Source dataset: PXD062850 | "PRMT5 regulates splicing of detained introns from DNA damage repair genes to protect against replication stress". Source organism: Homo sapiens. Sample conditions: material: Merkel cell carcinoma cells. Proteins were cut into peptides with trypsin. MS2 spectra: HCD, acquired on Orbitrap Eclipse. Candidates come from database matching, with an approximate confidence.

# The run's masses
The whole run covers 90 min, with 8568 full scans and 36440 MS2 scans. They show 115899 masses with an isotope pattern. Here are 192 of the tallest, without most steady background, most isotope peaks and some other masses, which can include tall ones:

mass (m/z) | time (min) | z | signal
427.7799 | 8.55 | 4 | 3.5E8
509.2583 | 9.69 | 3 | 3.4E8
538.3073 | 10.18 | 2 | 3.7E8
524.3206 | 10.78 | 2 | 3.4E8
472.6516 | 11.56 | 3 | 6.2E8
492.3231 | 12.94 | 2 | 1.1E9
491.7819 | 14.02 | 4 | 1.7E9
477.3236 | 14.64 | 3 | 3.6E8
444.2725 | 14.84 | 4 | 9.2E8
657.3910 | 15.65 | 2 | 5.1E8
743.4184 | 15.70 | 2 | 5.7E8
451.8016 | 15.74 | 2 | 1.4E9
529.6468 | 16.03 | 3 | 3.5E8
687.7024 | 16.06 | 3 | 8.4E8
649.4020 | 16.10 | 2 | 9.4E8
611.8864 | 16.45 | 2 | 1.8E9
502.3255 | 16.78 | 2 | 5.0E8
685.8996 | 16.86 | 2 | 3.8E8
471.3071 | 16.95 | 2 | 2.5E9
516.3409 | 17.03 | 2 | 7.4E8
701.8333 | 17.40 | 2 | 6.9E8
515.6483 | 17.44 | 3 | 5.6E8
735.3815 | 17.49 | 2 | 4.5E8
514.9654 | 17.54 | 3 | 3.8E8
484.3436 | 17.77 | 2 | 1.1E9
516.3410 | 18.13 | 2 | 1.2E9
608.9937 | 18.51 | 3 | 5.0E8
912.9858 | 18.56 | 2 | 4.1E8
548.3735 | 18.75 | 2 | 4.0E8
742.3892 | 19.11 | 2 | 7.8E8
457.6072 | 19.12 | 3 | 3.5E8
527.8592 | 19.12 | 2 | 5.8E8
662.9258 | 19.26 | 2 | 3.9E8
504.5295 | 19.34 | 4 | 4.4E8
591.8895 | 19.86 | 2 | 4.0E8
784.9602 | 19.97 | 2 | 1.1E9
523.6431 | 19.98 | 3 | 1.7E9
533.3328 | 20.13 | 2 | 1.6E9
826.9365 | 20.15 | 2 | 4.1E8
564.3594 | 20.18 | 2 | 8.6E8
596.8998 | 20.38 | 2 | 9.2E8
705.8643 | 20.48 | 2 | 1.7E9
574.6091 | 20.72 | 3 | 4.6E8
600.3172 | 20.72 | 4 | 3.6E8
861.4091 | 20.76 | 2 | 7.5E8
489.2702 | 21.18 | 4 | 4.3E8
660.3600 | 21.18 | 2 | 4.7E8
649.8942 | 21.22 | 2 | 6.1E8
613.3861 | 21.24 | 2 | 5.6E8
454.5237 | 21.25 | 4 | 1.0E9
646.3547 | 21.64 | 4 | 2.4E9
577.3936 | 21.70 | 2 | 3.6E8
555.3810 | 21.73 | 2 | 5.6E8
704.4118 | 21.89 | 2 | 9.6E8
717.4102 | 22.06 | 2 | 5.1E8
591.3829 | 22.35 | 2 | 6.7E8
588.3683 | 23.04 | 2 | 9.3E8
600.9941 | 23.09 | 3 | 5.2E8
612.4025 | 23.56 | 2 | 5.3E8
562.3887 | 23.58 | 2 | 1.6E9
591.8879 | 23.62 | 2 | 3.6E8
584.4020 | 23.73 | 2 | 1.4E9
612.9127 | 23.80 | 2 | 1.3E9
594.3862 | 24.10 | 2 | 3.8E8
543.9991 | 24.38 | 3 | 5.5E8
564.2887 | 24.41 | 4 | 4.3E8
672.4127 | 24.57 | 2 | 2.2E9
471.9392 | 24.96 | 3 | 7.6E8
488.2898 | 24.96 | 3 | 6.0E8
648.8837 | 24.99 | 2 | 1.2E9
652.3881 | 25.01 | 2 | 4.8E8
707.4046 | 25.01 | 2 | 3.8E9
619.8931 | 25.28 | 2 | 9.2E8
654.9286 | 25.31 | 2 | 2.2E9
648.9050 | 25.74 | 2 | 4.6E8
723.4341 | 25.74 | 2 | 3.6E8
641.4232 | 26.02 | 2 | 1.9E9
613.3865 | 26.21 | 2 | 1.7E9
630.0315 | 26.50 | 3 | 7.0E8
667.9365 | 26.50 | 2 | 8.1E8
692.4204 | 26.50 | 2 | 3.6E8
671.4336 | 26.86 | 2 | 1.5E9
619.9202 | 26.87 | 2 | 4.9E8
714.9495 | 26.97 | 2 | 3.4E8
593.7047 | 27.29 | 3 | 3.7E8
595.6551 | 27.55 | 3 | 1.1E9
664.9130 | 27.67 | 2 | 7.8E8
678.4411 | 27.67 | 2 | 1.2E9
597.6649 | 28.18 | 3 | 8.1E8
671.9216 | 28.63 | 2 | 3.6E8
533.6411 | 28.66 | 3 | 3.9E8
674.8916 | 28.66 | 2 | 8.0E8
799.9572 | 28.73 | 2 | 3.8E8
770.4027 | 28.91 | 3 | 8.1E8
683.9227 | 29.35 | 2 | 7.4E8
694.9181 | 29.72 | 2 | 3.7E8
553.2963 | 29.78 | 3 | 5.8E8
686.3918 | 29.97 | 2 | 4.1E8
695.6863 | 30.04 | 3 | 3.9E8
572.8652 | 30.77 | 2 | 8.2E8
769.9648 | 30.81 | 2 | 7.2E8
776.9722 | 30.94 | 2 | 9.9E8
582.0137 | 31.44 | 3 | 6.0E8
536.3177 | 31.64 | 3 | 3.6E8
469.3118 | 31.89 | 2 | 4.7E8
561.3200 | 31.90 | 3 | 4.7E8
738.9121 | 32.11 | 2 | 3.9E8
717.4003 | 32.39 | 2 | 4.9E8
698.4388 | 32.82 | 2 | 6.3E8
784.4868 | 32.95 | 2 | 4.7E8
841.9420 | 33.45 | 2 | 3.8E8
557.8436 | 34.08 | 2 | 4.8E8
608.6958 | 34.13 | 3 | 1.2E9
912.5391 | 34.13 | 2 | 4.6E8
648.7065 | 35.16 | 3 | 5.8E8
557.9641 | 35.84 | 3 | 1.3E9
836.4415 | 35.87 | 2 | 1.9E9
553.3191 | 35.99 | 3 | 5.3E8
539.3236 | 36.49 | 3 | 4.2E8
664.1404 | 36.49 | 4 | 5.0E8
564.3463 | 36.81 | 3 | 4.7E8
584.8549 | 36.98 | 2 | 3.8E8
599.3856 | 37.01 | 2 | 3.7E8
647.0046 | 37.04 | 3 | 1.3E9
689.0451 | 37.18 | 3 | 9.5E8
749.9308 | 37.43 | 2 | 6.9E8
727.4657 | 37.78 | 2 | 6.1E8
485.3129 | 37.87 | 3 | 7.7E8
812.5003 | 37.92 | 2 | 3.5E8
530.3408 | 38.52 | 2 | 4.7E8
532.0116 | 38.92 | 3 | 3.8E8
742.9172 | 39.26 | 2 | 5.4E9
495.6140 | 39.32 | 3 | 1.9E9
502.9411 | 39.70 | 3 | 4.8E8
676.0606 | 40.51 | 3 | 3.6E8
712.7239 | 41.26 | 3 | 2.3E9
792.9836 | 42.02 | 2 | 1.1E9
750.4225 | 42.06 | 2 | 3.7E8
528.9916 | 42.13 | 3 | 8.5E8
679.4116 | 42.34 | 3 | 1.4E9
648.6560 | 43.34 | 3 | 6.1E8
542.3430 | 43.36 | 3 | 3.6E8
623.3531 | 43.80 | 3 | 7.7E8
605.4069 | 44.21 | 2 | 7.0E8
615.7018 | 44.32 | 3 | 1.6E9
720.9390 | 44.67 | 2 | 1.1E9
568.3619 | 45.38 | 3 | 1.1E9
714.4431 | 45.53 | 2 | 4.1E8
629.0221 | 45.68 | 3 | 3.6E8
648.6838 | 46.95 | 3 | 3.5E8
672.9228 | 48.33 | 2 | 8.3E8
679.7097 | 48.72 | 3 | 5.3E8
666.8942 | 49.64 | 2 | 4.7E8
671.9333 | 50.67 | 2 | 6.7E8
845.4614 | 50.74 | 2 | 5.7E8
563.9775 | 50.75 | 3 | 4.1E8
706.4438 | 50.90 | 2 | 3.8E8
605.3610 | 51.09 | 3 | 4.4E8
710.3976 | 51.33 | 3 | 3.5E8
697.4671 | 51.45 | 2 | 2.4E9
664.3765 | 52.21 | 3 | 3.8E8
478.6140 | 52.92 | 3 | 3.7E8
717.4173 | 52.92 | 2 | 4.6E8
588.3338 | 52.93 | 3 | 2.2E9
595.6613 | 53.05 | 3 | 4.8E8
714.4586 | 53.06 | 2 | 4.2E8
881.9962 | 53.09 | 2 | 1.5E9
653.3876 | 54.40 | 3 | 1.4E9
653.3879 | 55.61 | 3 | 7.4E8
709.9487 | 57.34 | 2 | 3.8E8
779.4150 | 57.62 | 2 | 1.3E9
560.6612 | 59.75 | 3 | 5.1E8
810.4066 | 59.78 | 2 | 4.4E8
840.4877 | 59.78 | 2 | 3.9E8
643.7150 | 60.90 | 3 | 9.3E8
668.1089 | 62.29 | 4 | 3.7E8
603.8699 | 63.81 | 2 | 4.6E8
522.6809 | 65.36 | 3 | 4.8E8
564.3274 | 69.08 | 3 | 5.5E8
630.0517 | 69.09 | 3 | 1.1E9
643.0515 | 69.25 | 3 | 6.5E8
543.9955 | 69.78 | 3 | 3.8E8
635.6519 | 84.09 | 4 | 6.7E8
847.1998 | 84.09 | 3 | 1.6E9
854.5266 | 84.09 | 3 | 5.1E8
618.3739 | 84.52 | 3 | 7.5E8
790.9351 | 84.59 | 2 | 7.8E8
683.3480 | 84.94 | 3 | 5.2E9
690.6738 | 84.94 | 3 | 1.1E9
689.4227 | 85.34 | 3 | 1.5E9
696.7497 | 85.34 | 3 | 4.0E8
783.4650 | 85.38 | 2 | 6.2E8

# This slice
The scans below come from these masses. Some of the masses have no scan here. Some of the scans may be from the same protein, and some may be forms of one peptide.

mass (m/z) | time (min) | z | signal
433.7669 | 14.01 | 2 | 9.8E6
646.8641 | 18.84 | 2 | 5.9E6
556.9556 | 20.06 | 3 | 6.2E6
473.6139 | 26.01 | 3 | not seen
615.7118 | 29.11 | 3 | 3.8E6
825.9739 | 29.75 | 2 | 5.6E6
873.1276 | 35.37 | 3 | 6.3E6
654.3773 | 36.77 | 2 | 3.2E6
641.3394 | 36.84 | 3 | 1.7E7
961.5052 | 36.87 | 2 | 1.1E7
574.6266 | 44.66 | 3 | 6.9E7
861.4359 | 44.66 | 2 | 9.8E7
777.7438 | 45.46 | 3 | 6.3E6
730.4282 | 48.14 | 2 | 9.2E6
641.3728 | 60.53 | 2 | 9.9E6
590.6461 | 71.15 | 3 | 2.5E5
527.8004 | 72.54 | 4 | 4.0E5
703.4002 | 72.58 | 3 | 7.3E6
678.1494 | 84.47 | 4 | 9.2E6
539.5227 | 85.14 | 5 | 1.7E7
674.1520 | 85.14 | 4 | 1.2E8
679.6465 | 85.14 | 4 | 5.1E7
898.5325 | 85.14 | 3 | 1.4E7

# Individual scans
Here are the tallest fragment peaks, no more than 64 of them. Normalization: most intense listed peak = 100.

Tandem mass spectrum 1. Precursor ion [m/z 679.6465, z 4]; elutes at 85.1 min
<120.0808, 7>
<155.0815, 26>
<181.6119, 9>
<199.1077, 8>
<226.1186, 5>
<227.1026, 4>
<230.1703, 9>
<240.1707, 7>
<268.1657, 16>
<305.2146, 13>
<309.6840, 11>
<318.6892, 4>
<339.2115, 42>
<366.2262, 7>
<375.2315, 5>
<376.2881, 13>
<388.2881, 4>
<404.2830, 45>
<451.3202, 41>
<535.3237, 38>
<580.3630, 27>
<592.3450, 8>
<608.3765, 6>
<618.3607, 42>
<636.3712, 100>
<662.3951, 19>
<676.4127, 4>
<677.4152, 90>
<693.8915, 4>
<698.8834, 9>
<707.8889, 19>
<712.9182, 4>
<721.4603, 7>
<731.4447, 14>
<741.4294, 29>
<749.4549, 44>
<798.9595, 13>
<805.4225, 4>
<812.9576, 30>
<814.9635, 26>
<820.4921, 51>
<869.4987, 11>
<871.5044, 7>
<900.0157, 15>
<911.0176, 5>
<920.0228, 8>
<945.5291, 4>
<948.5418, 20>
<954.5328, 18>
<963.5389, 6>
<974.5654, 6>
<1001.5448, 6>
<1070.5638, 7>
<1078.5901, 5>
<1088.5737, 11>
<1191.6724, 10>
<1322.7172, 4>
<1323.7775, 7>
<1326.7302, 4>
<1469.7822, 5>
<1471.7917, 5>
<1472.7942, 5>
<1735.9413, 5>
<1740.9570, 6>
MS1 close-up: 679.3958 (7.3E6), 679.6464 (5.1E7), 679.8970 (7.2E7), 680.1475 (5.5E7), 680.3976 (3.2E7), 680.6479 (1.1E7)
Possible peptides: none found

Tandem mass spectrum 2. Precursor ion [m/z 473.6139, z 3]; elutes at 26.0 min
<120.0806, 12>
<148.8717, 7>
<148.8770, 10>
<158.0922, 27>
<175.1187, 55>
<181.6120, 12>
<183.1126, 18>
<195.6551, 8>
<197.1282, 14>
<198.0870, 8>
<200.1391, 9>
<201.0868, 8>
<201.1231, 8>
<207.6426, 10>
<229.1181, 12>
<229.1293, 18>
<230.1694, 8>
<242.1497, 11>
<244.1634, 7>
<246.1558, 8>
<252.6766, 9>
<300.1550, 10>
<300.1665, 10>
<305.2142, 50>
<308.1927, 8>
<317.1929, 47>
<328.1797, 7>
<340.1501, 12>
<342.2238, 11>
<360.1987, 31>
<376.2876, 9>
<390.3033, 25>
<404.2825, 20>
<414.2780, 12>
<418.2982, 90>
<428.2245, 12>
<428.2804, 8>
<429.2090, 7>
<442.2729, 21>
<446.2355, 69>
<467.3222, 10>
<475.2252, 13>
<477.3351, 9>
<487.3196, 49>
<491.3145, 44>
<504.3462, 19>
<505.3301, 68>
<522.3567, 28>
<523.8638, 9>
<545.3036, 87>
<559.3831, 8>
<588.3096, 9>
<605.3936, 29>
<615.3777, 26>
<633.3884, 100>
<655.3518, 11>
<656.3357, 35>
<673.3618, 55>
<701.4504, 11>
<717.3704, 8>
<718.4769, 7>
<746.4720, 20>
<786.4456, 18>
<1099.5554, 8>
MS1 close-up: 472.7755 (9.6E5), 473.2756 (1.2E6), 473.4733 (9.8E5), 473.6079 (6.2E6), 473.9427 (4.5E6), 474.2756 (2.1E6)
Possible peptides: {"(+304.21)-LSQLQVEAAR": "99%"}
From: RNA-binding protein 27 (RBM27, Q9P2N5)
Annotated peaks: y1-NH3 (158.0922), y1 (175.1187), int EA (201.0868), int VE-CO (201.1231), int VE (229.1181), y2-NH3 (229.1293), int QL (242.1497), y2 (246.1558), int VEA (300.1550), y3-NH3 (300.1665), intact tag (305.2142), y3 (317.1929), y6-H2O²⁺ (328.1797), a1 (390.3033), b1 (418.2982), y4-H2O (428.2245), y4-NH3 (429.2090), y4 (446.2355), a2 (477.3351), b2-H2O (487.3196), b2 (505.3301), y5 (545.3036), a3 (605.3936), b3-H2O (615.3777), b3 (633.3884), y6-H2O (655.3518), y6-NH3 (656.3357), y6 (673.3618), a4 (718.4769), b4 (746.4720), y7 (786.4456)

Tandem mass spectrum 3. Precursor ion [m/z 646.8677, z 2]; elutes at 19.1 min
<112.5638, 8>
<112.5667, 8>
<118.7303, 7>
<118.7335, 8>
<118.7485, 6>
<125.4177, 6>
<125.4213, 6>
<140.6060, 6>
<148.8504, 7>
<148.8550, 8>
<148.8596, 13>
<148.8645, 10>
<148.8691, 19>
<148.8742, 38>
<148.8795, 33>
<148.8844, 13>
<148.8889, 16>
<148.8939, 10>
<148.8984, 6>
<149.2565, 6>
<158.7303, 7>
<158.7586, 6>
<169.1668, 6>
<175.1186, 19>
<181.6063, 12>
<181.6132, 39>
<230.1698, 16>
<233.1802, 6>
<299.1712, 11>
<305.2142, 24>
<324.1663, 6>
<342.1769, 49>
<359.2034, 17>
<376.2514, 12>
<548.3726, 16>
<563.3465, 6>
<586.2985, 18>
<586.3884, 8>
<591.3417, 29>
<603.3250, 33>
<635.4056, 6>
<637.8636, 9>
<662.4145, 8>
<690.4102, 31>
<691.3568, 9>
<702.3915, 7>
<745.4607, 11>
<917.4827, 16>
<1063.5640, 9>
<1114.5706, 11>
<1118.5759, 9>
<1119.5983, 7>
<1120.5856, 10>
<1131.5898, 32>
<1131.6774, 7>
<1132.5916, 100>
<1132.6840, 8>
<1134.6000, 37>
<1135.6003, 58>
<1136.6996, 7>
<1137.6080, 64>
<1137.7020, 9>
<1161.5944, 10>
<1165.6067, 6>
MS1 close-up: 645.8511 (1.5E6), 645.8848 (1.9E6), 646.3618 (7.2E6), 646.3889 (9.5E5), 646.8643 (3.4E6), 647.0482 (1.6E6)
Possible peptides: {"(+304.21)-ASQVPFPSR": "98%"}
From: 3-hydroxyacyl-CoA dehydrogenase type-2 (HSD17B10, Q99714)
Annotated peaks: y1 (175.1186), intact tag (305.2142), y3-NH3 (342.1769), y3 (359.2034), b1 (376.2514), a3 (563.3465), y5-NH3 (586.2985), b3 (591.3417), y5 (603.3250), precursor-H2O²⁺ (637.8636), a4 (662.4145), b4 (690.4102), y6 (702.3915), y8 (917.4827)

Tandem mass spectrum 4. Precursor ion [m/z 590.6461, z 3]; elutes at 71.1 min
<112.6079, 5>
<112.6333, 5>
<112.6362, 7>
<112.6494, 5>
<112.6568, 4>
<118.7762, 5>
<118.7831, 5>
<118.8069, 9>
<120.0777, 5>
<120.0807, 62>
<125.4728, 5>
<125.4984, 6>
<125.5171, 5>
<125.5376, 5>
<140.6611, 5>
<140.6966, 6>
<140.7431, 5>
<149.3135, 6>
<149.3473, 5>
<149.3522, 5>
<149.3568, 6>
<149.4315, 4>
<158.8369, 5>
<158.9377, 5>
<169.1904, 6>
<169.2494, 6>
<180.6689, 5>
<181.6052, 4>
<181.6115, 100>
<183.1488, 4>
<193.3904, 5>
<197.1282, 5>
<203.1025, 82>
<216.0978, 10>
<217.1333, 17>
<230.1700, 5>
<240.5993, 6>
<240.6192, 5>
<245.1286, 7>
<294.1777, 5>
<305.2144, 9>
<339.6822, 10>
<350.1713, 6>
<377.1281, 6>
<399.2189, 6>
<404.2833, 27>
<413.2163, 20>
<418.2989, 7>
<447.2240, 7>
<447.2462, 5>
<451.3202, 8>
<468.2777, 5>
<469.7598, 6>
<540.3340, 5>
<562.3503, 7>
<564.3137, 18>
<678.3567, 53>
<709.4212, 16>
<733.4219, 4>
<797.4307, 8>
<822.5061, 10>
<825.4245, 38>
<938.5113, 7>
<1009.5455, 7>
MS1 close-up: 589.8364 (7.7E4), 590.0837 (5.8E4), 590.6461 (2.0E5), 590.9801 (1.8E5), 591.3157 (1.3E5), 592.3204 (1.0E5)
Possible peptides: {"(+304.21)-VC(+57.02)NFLASQVPFPS": "99%"}
From: 3-hydroxyacyl-CoA dehydrogenase type-2 (HSD17B10, Q99714)
Annotated peaks: imm(F) (120.0807), int VP (197.1282), y2 (203.1025), int SQ (216.0978), int PF-CO (217.1333), int PF (245.1286), intact tag (305.2144), y3 (350.1713), b1 (404.2833), y4 (447.2240), b2 (564.3137), b3 (678.3567), a4 (797.4307), b4 (825.4245), b5 (938.5113), b6 (1009.5455)

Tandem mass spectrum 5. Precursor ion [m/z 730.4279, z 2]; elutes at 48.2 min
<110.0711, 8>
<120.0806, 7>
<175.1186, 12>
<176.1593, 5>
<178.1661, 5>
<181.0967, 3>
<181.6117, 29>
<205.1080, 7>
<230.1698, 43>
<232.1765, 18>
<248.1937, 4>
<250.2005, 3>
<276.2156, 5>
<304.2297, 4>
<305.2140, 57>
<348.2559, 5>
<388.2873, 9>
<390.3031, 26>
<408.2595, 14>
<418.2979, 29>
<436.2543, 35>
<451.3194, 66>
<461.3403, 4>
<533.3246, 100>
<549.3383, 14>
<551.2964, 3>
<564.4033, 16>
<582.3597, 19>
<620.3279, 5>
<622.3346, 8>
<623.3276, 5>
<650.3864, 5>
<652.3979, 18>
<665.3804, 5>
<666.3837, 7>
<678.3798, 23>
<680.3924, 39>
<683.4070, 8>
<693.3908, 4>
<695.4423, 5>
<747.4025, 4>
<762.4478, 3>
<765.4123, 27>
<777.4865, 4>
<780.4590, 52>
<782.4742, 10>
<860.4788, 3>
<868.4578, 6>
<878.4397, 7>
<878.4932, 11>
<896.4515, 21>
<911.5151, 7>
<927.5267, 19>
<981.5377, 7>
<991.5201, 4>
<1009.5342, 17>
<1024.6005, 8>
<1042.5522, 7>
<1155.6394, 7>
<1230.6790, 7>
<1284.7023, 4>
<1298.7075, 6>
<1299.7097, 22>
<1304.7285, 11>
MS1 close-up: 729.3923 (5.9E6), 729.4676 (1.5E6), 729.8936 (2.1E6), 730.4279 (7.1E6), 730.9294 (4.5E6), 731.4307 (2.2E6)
Possible peptides: {"(+304.21)-MLEAM(+15.99)IK(+304.21)": "98%"}
From: MICAL-like protein 1 (MICALL1, Q8N3F8)
Annotated peaks: intact tag (305.2140), a1 (408.2595), b1 (436.2543), y1 (451.3194), b2 (549.3383), y2 (564.4033), a3 (650.3864), b3 (678.3798), y4 (782.4742), a5 (868.4578), b5-H2O (878.4397), b5 (896.4515), y5 (911.5151), a6 (981.5377), b6-H2O (991.5201), b6 (1009.5342), y6 (1024.6005)

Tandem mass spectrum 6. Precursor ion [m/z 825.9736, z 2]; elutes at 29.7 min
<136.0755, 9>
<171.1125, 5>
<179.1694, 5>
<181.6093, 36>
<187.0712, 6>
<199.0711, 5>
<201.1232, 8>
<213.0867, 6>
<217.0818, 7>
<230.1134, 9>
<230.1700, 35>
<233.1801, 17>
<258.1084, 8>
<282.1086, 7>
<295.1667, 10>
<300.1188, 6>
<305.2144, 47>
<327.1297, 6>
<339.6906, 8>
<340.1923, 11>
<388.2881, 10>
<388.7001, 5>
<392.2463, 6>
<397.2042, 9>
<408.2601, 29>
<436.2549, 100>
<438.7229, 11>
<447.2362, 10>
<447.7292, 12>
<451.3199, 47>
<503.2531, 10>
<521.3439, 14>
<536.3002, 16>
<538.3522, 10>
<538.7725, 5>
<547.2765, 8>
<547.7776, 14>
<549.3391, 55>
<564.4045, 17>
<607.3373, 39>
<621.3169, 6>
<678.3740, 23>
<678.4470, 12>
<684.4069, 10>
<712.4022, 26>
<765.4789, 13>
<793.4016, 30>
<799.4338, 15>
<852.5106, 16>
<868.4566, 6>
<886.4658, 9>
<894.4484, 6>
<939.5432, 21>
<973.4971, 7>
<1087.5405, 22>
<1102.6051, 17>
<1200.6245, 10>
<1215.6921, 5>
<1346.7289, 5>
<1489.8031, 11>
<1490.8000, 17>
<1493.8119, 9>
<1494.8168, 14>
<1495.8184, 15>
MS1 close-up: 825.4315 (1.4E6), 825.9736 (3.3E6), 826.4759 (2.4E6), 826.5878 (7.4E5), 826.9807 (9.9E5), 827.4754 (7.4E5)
Possible peptides: {"(+304.21)-MIYSSSNLK(+304.21)": "99%"}
From: RNA-binding protein 27 (RBM27, Q9P2N5)
Annotated peaks: imm(Y) (136.0755), intact tag (305.2144), a1 (408.2601), b1 (436.2549), y1 (451.3199), a2 (521.3439), b2 (549.3391), y2 (564.4045), y3 (678.4470), a3 (684.4069), b3 (712.4022), y4 (765.4789), b4 (799.4338), y5 (852.5106), b5-H2O (868.4566), b5 (886.4658), y6 (939.5432), b6 (973.4971), b7 (1087.5405), y7 (1102.6051), b8 (1200.6245), y8 (1215.6921)

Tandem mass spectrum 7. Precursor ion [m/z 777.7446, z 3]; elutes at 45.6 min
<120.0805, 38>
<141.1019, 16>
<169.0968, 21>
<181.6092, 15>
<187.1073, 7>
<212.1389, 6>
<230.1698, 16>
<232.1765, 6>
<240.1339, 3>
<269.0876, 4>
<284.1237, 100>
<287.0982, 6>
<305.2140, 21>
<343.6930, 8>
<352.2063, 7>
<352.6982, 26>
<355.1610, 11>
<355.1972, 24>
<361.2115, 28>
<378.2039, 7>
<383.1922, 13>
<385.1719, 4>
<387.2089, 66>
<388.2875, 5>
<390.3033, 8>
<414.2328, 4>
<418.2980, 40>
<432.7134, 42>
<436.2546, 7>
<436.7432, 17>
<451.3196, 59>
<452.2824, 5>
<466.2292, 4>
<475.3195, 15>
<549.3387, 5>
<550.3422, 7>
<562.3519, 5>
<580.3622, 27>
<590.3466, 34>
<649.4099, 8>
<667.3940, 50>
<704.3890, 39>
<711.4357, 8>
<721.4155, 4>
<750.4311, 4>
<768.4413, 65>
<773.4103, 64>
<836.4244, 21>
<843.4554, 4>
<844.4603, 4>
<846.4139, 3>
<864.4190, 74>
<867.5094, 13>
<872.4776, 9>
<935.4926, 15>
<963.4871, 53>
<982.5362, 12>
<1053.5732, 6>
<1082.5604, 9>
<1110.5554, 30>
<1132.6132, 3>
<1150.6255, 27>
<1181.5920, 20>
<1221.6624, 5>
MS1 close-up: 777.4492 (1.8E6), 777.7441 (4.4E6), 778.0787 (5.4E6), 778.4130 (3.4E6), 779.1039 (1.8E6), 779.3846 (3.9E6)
Possible peptides: {"(+304.21)-LGN(+0.98)NC(+57.02)VFAPADVTSEK(+304.21)": "95%"}
From: 3-hydroxyacyl-CoA dehydrogenase type-2 (HSD17B10, Q99714)
Annotated peaks: imm(F) (120.0805), int AP-CO (141.1019), int AP (169.0968), int APA (240.1339), int PAD (284.1237), int GN(+0.98)N (287.0982), intact tag (305.2140), int APAD (355.1610), int PADV (383.1922), a1 (390.3033), b1 (418.2980), y1 (451.3196), b2 (475.3195), a3 (562.3519), y2 (580.3622), b3 (590.3466), y3 (667.3940), b4 (704.3890), y4-H2O (750.4311), y4 (768.4413), a5 (836.4244), b5-H2O (846.4139), b5 (864.4190), y5 (867.5094), a6 (935.4926), b6 (963.4871), y6 (982.5362), y7 (1053.5732), a7 (1082.5604), b7 (1110.5554), y8-H2O (1132.6132), y8 (1150.6255), b8 (1181.5920), y9 (1221.6624)

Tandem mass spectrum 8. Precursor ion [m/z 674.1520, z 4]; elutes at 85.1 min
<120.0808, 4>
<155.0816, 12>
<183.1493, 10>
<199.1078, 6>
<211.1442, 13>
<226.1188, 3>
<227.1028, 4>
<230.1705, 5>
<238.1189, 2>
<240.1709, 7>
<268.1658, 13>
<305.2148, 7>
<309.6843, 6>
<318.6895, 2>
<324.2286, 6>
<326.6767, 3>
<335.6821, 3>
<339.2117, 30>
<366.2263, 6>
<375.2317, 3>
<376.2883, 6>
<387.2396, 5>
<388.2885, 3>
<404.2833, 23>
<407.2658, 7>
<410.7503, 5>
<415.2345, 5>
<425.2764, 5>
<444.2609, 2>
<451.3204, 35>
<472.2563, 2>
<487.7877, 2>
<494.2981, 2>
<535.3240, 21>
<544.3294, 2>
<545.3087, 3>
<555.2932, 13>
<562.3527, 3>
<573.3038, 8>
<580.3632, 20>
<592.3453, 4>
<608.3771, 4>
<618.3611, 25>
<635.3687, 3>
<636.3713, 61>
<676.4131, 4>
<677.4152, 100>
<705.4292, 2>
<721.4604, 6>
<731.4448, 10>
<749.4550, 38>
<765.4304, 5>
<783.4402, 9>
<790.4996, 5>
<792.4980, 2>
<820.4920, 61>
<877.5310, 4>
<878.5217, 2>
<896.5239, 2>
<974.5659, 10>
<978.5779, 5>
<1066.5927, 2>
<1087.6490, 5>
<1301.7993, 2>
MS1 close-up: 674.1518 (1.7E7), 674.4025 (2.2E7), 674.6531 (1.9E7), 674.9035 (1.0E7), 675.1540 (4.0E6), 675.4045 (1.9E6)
Possible peptides: {"(+304.21)-VMTIAPGLFGTPLLTSLPEK(+304.21)": "99%"}
From: 3-hydroxyacyl-CoA dehydrogenase type-2 (HSD17B10, Q99714)
Annotated peaks: imm(F) (120.0808), int PG (155.0816), int PL-CO (183.1493), int TP (199.1078), int PL (211.1442), int APG (226.1188), int PE (227.1028), int PGL (268.1658), intact tag (305.2148), int PLL (324.2286), y3²⁺ (339.2117), a1 (376.2883), y4-NH3²⁺ (387.2396), b1 (404.2833), int PGLF (415.2345), int TPLL (425.2764), y1 (451.3204), int PGLFG (472.2563), b2 (535.3240), y2-H2O (562.3527), int PGLFGT (573.3038), y2 (580.3632), a3 (608.3771), b3-H2O (618.3611), b3 (636.3713), y3 (677.4152), a4 (721.4604), b4-H2O (731.4448), b4 (749.4550), y4 (790.4996), a5 (792.4980), b5 (820.4920), y5 (877.5310), b7 (974.5659), y6 (978.5779), b8 (1087.6490), y9 (1301.7993)

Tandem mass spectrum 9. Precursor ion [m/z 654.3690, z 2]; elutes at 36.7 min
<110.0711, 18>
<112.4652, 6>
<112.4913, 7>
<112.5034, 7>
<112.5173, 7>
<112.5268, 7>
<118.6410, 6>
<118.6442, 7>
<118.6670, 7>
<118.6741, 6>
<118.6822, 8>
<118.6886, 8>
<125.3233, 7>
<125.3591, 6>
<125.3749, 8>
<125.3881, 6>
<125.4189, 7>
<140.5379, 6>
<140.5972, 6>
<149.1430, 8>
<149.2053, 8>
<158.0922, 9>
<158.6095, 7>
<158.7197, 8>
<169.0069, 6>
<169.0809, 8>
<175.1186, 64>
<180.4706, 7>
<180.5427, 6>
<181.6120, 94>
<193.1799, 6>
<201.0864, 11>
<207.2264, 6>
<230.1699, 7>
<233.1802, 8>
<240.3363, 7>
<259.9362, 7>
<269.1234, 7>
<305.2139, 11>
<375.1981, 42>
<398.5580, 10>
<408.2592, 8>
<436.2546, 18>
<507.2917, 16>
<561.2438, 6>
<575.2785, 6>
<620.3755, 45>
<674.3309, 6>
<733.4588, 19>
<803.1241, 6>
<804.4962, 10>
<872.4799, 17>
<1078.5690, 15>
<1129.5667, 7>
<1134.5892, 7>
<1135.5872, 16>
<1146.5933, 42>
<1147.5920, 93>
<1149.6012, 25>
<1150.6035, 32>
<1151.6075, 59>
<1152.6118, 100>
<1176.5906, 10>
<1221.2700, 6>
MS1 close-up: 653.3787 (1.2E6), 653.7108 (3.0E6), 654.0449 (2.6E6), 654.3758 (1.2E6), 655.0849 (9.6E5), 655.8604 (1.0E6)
Possible peptides: {"(+304.21)-MALLAEAER": "99%"}
From: Alpha-soluble NSF attachment protein (NAPA, P54920)
Annotated peaks: y1-NH3 (158.0922), y1 (175.1186), intact tag (305.2139), y3 (375.1981), a1 (408.2592), b1 (436.2546), b2 (507.2917), y5 (575.2785), b3 (620.3755), b4 (733.4588), b5 (804.4962), y8 (872.4799)

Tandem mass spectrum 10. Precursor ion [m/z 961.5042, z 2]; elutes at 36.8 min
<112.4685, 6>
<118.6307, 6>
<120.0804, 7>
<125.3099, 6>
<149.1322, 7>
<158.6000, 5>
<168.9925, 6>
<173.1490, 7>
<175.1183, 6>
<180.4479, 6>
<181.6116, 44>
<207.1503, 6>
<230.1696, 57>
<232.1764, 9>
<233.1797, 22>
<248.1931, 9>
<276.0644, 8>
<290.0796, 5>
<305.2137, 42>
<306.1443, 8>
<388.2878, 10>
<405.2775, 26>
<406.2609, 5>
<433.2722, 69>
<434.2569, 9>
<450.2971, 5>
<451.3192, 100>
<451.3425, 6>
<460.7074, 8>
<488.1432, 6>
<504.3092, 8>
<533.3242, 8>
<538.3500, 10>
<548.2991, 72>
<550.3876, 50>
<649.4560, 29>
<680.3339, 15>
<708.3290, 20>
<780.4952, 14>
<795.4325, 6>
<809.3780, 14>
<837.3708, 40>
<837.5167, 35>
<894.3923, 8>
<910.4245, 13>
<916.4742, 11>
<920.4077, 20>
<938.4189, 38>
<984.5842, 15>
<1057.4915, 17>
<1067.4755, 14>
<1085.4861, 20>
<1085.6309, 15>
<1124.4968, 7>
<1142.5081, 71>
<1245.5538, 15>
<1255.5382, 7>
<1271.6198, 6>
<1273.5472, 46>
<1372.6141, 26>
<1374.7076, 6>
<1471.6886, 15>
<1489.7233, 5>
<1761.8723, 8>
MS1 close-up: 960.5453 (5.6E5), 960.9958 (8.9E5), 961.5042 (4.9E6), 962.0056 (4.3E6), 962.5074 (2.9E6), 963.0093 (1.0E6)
Possible peptides: {"(+304.21)-QDC(+57.02)ETFGMVVK(+304.21)": "99%"}
From: Periphilin-1 (PPHLN1, Q8NEY8)
Annotated peaks: imm(F) (120.0804), int DC(+57.02) (276.0644), int C(+57.02)E (290.0796), intact tag (305.2137), int TFG (306.1443), a1 (405.2775), b1 (433.2722), y1 (451.3192), b2 (548.2991), y2 (550.3876), y3 (649.4560), a3 (680.3339), b3 (708.3290), y4 (780.4952), a4 (809.3780), b4 (837.3708), y5 (837.5167), a5 (910.4245), b5-H2O (920.4077), b5 (938.4189), y6 (984.5842), a6 (1057.4915), b6-H2O (1067.4755), b6 (1085.4861), y7 (1085.6309), b7-H2O (1124.4968), b7 (1142.5081), a8 (1245.5538), b8-H2O (1255.5382), b8 (1273.5472), b9 (1372.6141), y9 (1374.7076), b10 (1471.6886), y10 (1489.7233)

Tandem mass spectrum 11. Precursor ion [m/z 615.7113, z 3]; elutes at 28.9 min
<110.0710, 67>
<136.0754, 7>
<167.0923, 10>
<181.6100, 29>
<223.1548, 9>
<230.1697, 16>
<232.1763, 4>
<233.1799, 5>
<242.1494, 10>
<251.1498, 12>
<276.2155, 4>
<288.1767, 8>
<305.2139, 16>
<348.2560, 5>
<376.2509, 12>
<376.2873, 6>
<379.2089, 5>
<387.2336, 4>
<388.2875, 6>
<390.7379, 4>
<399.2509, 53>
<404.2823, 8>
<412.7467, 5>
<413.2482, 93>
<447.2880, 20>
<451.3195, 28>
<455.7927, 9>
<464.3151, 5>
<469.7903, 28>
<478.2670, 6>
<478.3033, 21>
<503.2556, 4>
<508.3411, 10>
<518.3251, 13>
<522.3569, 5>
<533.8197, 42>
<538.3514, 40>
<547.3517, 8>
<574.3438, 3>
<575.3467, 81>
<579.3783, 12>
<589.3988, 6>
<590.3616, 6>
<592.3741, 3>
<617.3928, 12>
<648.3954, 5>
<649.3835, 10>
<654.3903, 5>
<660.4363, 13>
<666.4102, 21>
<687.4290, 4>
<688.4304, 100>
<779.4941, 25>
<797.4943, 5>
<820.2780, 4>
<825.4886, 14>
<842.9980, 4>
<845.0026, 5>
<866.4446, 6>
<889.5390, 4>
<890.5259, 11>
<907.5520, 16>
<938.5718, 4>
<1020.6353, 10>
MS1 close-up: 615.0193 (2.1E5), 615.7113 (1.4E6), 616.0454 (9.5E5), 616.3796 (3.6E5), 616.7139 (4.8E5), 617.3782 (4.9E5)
Possible peptides: {"(+304.21)-AAQLHLQLQSK(+304.21)": "99%"}
From: Alpha-soluble NSF attachment protein (NAPA, P54920)
Annotated peaks: imm(H) (110.0710), int LH-CO (223.1548), int QL (242.1494), int LH (251.1498), intact tag (305.2139), a1 (348.2560), b1 (376.2509), int QLH (379.2089), b5²⁺ (413.2482), b2 (447.2880), y1 (451.3195), b6²⁺ (469.7903), b7²⁺ (533.8197), y2 (538.3514), a3 (547.3517), b3 (575.3467), b8²⁺ (590.3616), y3-H2O (648.3954), y3-NH3 (649.3835), b9²⁺ (654.3903), a4 (660.4363), y3 (666.4102), b4 (688.4304), y4 (779.4941), a5 (797.4943), b5 (825.4886), y5-H2O (889.5390), y5-NH3 (890.5259), y5 (907.5520), b6 (938.5718), y6 (1020.6353)

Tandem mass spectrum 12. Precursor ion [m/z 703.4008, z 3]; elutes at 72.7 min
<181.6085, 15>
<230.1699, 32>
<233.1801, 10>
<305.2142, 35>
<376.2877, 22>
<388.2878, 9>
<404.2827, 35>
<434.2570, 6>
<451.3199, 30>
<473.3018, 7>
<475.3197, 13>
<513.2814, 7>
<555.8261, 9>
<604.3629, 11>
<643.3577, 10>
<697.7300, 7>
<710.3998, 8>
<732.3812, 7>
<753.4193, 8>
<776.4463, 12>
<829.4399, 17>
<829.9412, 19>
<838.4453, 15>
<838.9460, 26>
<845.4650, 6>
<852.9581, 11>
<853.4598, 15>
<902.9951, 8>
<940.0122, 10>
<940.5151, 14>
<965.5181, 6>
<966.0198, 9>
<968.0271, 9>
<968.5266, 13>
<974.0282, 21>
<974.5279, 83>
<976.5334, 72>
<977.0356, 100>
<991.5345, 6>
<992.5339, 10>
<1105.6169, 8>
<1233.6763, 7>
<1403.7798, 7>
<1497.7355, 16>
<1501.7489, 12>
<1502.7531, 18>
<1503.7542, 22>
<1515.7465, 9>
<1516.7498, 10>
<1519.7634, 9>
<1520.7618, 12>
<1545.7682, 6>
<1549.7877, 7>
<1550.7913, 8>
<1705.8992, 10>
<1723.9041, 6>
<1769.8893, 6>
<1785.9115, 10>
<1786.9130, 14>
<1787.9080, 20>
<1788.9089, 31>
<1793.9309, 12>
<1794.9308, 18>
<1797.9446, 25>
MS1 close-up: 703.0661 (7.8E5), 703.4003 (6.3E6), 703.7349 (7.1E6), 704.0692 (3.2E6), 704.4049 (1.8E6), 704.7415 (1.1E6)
Possible peptides: {"(+304.21)-VAETAVQLFISGDK(+304.21) with a sodium ion in place of a proton (+21.982 Da); the site is not settled": "90%"}
From: Eukaryotic peptide chain release factor subunit 1 (ETF1, P62495)
Annotated peaks: intact tag (305.2142), a1 (376.2877), b1 (404.2827), y1 (451.3199), b2 (475.3197), b3 (604.3629), precursor-NH3³⁺ (697.7300), y4 (732.3812), b5 (776.4463), y5 (845.4650), y13²⁺ (852.9581), y13²⁺ M+1 (853.4598), y6-H2O (974.5279), y6 (992.5339), y7 (1105.6169), y8 (1233.6763), y10 (1403.7798)

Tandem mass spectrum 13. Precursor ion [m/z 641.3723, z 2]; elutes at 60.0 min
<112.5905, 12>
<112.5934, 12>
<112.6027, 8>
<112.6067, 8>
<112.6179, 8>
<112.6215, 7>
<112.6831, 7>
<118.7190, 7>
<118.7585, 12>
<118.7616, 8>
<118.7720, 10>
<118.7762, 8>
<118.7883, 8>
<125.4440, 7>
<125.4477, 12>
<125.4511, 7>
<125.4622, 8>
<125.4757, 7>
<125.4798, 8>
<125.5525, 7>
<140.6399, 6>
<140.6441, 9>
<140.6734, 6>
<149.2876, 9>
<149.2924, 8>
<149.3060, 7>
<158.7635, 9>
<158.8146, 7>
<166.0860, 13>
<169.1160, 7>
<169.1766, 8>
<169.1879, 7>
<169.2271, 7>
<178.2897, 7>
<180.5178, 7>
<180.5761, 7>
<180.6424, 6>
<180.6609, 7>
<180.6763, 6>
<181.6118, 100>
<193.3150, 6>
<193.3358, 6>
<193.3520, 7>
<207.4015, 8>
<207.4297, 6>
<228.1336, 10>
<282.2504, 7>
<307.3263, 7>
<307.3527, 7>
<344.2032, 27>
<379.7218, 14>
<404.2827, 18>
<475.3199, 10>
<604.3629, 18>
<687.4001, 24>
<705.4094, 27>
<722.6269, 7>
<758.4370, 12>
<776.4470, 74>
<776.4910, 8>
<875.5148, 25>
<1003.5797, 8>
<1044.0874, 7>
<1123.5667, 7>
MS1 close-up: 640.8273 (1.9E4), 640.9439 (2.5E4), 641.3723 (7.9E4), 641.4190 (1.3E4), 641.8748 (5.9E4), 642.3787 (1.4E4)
Compared with scan 12, this peptide measures about 826.45 Da lighter. Shared peaks include that scan's b1, b2, b3 and b5. Moved by the same mass: that scan's y6 to 166.0860 (y1 here).
Possible peptides: {"(+304.21)-VAETAVQLF": "99%"}
From: Eukaryotic peptide chain release factor subunit 1 (ETF1, P62495)
Annotated peaks: y1 (166.0860), b1 (404.2827), b2 (475.3199), b3 (604.3629), b4-H2O (687.4001), b4 (705.4094), b5-H2O (758.4370), b5 (776.4470), b6 (875.5148), b7 (1003.5797)

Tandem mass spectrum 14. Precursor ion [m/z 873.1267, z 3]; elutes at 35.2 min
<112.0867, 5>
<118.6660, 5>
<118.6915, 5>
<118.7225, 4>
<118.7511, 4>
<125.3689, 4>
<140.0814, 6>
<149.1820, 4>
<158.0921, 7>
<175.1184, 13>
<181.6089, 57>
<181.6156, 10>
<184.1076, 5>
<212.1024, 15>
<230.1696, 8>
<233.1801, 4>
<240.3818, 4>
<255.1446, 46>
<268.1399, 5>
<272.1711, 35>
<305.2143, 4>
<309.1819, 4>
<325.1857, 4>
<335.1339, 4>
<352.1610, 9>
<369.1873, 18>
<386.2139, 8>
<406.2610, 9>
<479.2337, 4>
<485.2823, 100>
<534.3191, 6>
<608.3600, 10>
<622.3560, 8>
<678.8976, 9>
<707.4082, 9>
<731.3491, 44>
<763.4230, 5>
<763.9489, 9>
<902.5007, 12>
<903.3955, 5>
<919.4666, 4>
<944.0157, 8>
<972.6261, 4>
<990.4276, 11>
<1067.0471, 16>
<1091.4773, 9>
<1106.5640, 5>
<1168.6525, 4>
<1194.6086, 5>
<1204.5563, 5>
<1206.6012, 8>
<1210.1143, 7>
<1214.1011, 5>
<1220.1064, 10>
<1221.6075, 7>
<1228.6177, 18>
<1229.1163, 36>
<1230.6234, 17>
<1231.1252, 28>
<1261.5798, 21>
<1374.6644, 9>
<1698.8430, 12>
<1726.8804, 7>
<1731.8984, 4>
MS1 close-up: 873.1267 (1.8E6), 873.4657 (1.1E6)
Possible peptides: {"(+304.21)-TQTQRPNLIGLTSGDMDVNPR": "99%"}
From: RNA-binding protein 27 (RBM27, Q9P2N5)
Annotated peaks: imm(R-NH3) (112.0867), y1-NH3 (158.0921), y1 (175.1184), int PN-CO (184.1076), int PN (212.1024), y2-NH3 (255.1446), y2 (272.1711), intact tag (305.2143), int PNL (325.1857), y3-NH3 (369.1873), y3 (386.2139), b1 (406.2610), y4 (485.2823), b2 (534.3191), b8²⁺ (622.3560), b9²⁺ (678.8976), b10²⁺ (707.4082), y6 (731.3491), b4 (763.4230), b11²⁺ (763.9489), b5-NH3 (902.5007), y8 (903.3955), y17-NH3²⁺ (919.4666), b15²⁺ (944.0157), y9 (990.4276), b17²⁺ (1067.0471), y10 (1091.4773), y20²⁺ (1106.5640), y11 (1204.5563), y12 (1261.5798), y13 (1374.6644), y16 (1698.8430)

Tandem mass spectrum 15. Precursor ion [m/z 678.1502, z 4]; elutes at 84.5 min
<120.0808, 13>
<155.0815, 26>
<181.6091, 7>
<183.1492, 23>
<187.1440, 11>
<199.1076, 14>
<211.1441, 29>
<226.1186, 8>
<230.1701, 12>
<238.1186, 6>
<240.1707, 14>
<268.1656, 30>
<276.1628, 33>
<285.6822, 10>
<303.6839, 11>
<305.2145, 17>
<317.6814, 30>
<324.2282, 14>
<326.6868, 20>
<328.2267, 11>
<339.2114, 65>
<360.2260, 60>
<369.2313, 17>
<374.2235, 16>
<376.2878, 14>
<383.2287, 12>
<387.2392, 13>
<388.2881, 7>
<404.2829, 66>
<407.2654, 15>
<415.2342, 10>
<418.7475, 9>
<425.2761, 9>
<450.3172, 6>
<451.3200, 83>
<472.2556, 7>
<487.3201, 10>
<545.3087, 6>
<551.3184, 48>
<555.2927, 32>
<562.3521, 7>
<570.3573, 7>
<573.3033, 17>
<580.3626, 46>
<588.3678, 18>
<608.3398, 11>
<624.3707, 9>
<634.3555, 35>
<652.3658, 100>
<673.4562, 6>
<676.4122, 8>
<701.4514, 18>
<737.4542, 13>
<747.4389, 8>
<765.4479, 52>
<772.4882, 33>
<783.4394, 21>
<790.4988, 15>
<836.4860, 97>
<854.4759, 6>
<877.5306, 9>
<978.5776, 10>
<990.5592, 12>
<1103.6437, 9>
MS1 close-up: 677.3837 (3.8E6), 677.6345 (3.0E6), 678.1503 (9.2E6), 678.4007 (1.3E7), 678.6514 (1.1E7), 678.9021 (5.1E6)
Relative to scan 8, this peptide measures about 15.99 Da heavier. Recurring here: that scan's b1, y1, y2, y3²⁺, y4, y5 and y6. Shifted by that mass: scan 8's b2 to 551.3184, b3 to 652.3658, b4 to 765.4479, b5 to 836.4860, b7 to 990.5592.
Possible peptides: {"(+304.21)-VM(+15.99)TIAPGLFGTPLLTSLPEK(+304.21)": "99%"}
From: 3-hydroxyacyl-CoA dehydrogenase type-2 (HSD17B10, Q99714)
Annotated peaks: imm(F) (120.0808), int PG (155.0815), int PL-CO (183.1492), int TP (199.1076), int PL (211.1441), int APG (226.1186), int PGL (268.1656), intact tag (305.2145), int PLL (324.2282), y3²⁺ (339.2114), a1 (376.2878), int TIAP (383.2287), y4-NH3²⁺ (387.2392), b1 (404.2829), int PGLF (415.2342), int TPLL (425.2761), y1 (451.3200), int PGLFG (472.2556), b2-CH4SO (487.3201), b2 (551.3184), y2-H2O (562.3521), int PGLFGT (573.3033), y2 (580.3626), b3-CH4SO (588.3678), a3 (624.3707), b3-H2O (634.3555), b3 (652.3658), b4-CH4SO (701.4514), a4 (737.4542), b4-H2O (747.4389), b4 (765.4479), y4-H2O (772.4882), y4 (790.4988), b5 (836.4860), y5 (877.5306), y6 (978.5776), b7 (990.5592), b8 (1103.6437)

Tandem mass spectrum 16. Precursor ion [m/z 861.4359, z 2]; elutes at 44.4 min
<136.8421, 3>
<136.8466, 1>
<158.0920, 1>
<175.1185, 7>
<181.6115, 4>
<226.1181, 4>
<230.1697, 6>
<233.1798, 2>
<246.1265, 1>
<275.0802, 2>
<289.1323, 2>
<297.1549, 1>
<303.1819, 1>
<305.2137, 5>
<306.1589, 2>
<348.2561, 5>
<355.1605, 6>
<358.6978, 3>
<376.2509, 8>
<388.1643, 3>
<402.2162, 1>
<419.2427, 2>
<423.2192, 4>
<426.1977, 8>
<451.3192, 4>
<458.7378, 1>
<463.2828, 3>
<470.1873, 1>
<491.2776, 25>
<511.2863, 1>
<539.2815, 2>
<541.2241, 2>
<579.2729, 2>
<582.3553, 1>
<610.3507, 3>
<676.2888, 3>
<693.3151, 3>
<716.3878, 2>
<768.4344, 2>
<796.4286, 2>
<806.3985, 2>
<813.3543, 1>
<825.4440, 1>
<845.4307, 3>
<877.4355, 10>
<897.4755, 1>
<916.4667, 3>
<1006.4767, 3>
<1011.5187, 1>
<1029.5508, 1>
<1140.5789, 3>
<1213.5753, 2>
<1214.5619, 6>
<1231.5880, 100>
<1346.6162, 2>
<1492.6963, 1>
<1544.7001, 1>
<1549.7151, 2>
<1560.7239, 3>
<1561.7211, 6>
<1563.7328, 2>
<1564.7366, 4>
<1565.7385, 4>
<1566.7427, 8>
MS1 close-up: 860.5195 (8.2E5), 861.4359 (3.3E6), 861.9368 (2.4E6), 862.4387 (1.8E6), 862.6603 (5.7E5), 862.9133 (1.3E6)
Possible peptides: {"(+304.21)-ADPQEAINC(+57.02)LMR": "99%"}
From: Alpha-soluble NSF attachment protein (NAPA, P54920)
Annotated peaks: y1-NH3 (158.0920), y1 (175.1185), int PQ (226.1181), int NC(+57.02) (275.0802), y2-NH3 (289.1323), intact tag (305.2137), y2 (306.1589), a1 (348.2561), int PQE (355.1605), b1 (376.2509), int INC(+57.02) (388.1643), y3-NH3 (402.2162), y3 (419.2427), int PQEA (426.1977), a2 (463.2828), int DPQE (470.1873), b2 (491.2776), int PQEAI (539.2815), y4 (579.2729), y5-NH3 (676.2888), y5 (693.3151), b4 (716.3878), y6 (806.3985), b5 (845.4307), y7 (877.4355), b6 (916.4667), y8 (1006.4767), b7 (1029.5508), y10-H2O (1213.5753), y10-NH3 (1214.5619), y10 (1231.5880), y11 (1346.6162)

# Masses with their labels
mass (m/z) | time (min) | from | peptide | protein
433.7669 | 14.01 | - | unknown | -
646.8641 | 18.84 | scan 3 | (+304.21)-ASQVPFPSR | HSD17B10
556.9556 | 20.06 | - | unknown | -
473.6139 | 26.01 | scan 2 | (+304.21)-LSQLQVEAAR | RBM27
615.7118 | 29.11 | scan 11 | (+304.21)-AAQLHLQLQSK(+304.21) | NAPA
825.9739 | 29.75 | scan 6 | (+304.21)-MIYSSSNLK(+304.21) | RBM27
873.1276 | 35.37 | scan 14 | (+304.21)-TQTQRPNLIGLTSGDMDVNPR | RBM27
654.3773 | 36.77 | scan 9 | (+304.21)-MALLAEAER | NAPA
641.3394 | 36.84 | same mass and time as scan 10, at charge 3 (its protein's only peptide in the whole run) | (+304.21)-QDC(+57.02)ETFGMVVK(+304.21) | PPHLN1 (rests on one peptide)
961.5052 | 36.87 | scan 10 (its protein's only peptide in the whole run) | (+304.21)-QDC(+57.02)ETFGMVVK(+304.21) | PPHLN1 (rests on one peptide)
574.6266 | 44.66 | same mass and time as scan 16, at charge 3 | (+304.21)-ADPQEAINC(+57.02)LMR | NAPA
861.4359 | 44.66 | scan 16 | (+304.21)-ADPQEAINC(+57.02)LMR | NAPA
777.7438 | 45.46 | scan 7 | (+304.21)-LGN(+0.98)NC(+57.02)VFAPADVTSEK(+304.21) | HSD17B10
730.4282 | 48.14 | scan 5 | (+304.21)-MLEAM(+15.99)IK(+304.21) | MICALL1
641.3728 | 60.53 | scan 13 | (+304.21)-VAETAVQLF | ETF1
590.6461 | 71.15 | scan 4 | (+304.21)-VC(+57.02)NFLASQVPFPS | HSD17B10
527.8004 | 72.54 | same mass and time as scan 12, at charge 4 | (+304.21)-VAETAVQLFISGDK(+304.21) with a sodium ion in place of a proton (+21.982 Da); the site is not settled | ETF1
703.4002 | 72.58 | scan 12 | (+304.21)-VAETAVQLFISGDK(+304.21) with a sodium ion in place of a proton (+21.982 Da) (unlocalised) | ETF1
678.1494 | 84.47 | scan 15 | (+304.21)-VM(+15.99)TIAPGLFGTPLLTSLPEK(+304.21) | HSD17B10
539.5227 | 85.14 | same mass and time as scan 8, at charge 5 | (+304.21)-VMTIAPGLFGTPLLTSLPEK(+304.21) | HSD17B10
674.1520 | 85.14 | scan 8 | (+304.21)-VMTIAPGLFGTPLLTSLPEK(+304.21) | HSD17B10
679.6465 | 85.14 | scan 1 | unknown | -
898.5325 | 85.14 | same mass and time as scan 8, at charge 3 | (+304.21)-VMTIAPGLFGTPLLTSLPEK(+304.21) | HSD17B10

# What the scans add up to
- Scans 2, 6 and 14: 3 peptides of RNA-binding protein 27 (RBM27, Q9P2N5). These scans cover residues 511-531, 787-795 and 926-935 of its 1060 residues.
- Scans 3, 4, 7, 8 and 15: 4 peptides of 3-hydroxyacyl-CoA dehydrogenase type-2 (HSD17B10, Q99714). These scans cover residues 54-69 and 193-226 of its 261 residues.
- Scans 9, 11 and 16: 3 peptides of Alpha-soluble NSF attachment protein (NAPA, P54920). These scans cover residues 11-19, 68-78 and 95-106 of its 295 residues.
- Scans 12 and 13: 2 peptides of Eukaryotic peptide chain release factor subunit 1 (ETF1, P62495). These scans cover residues 205-218 of its 437 residues.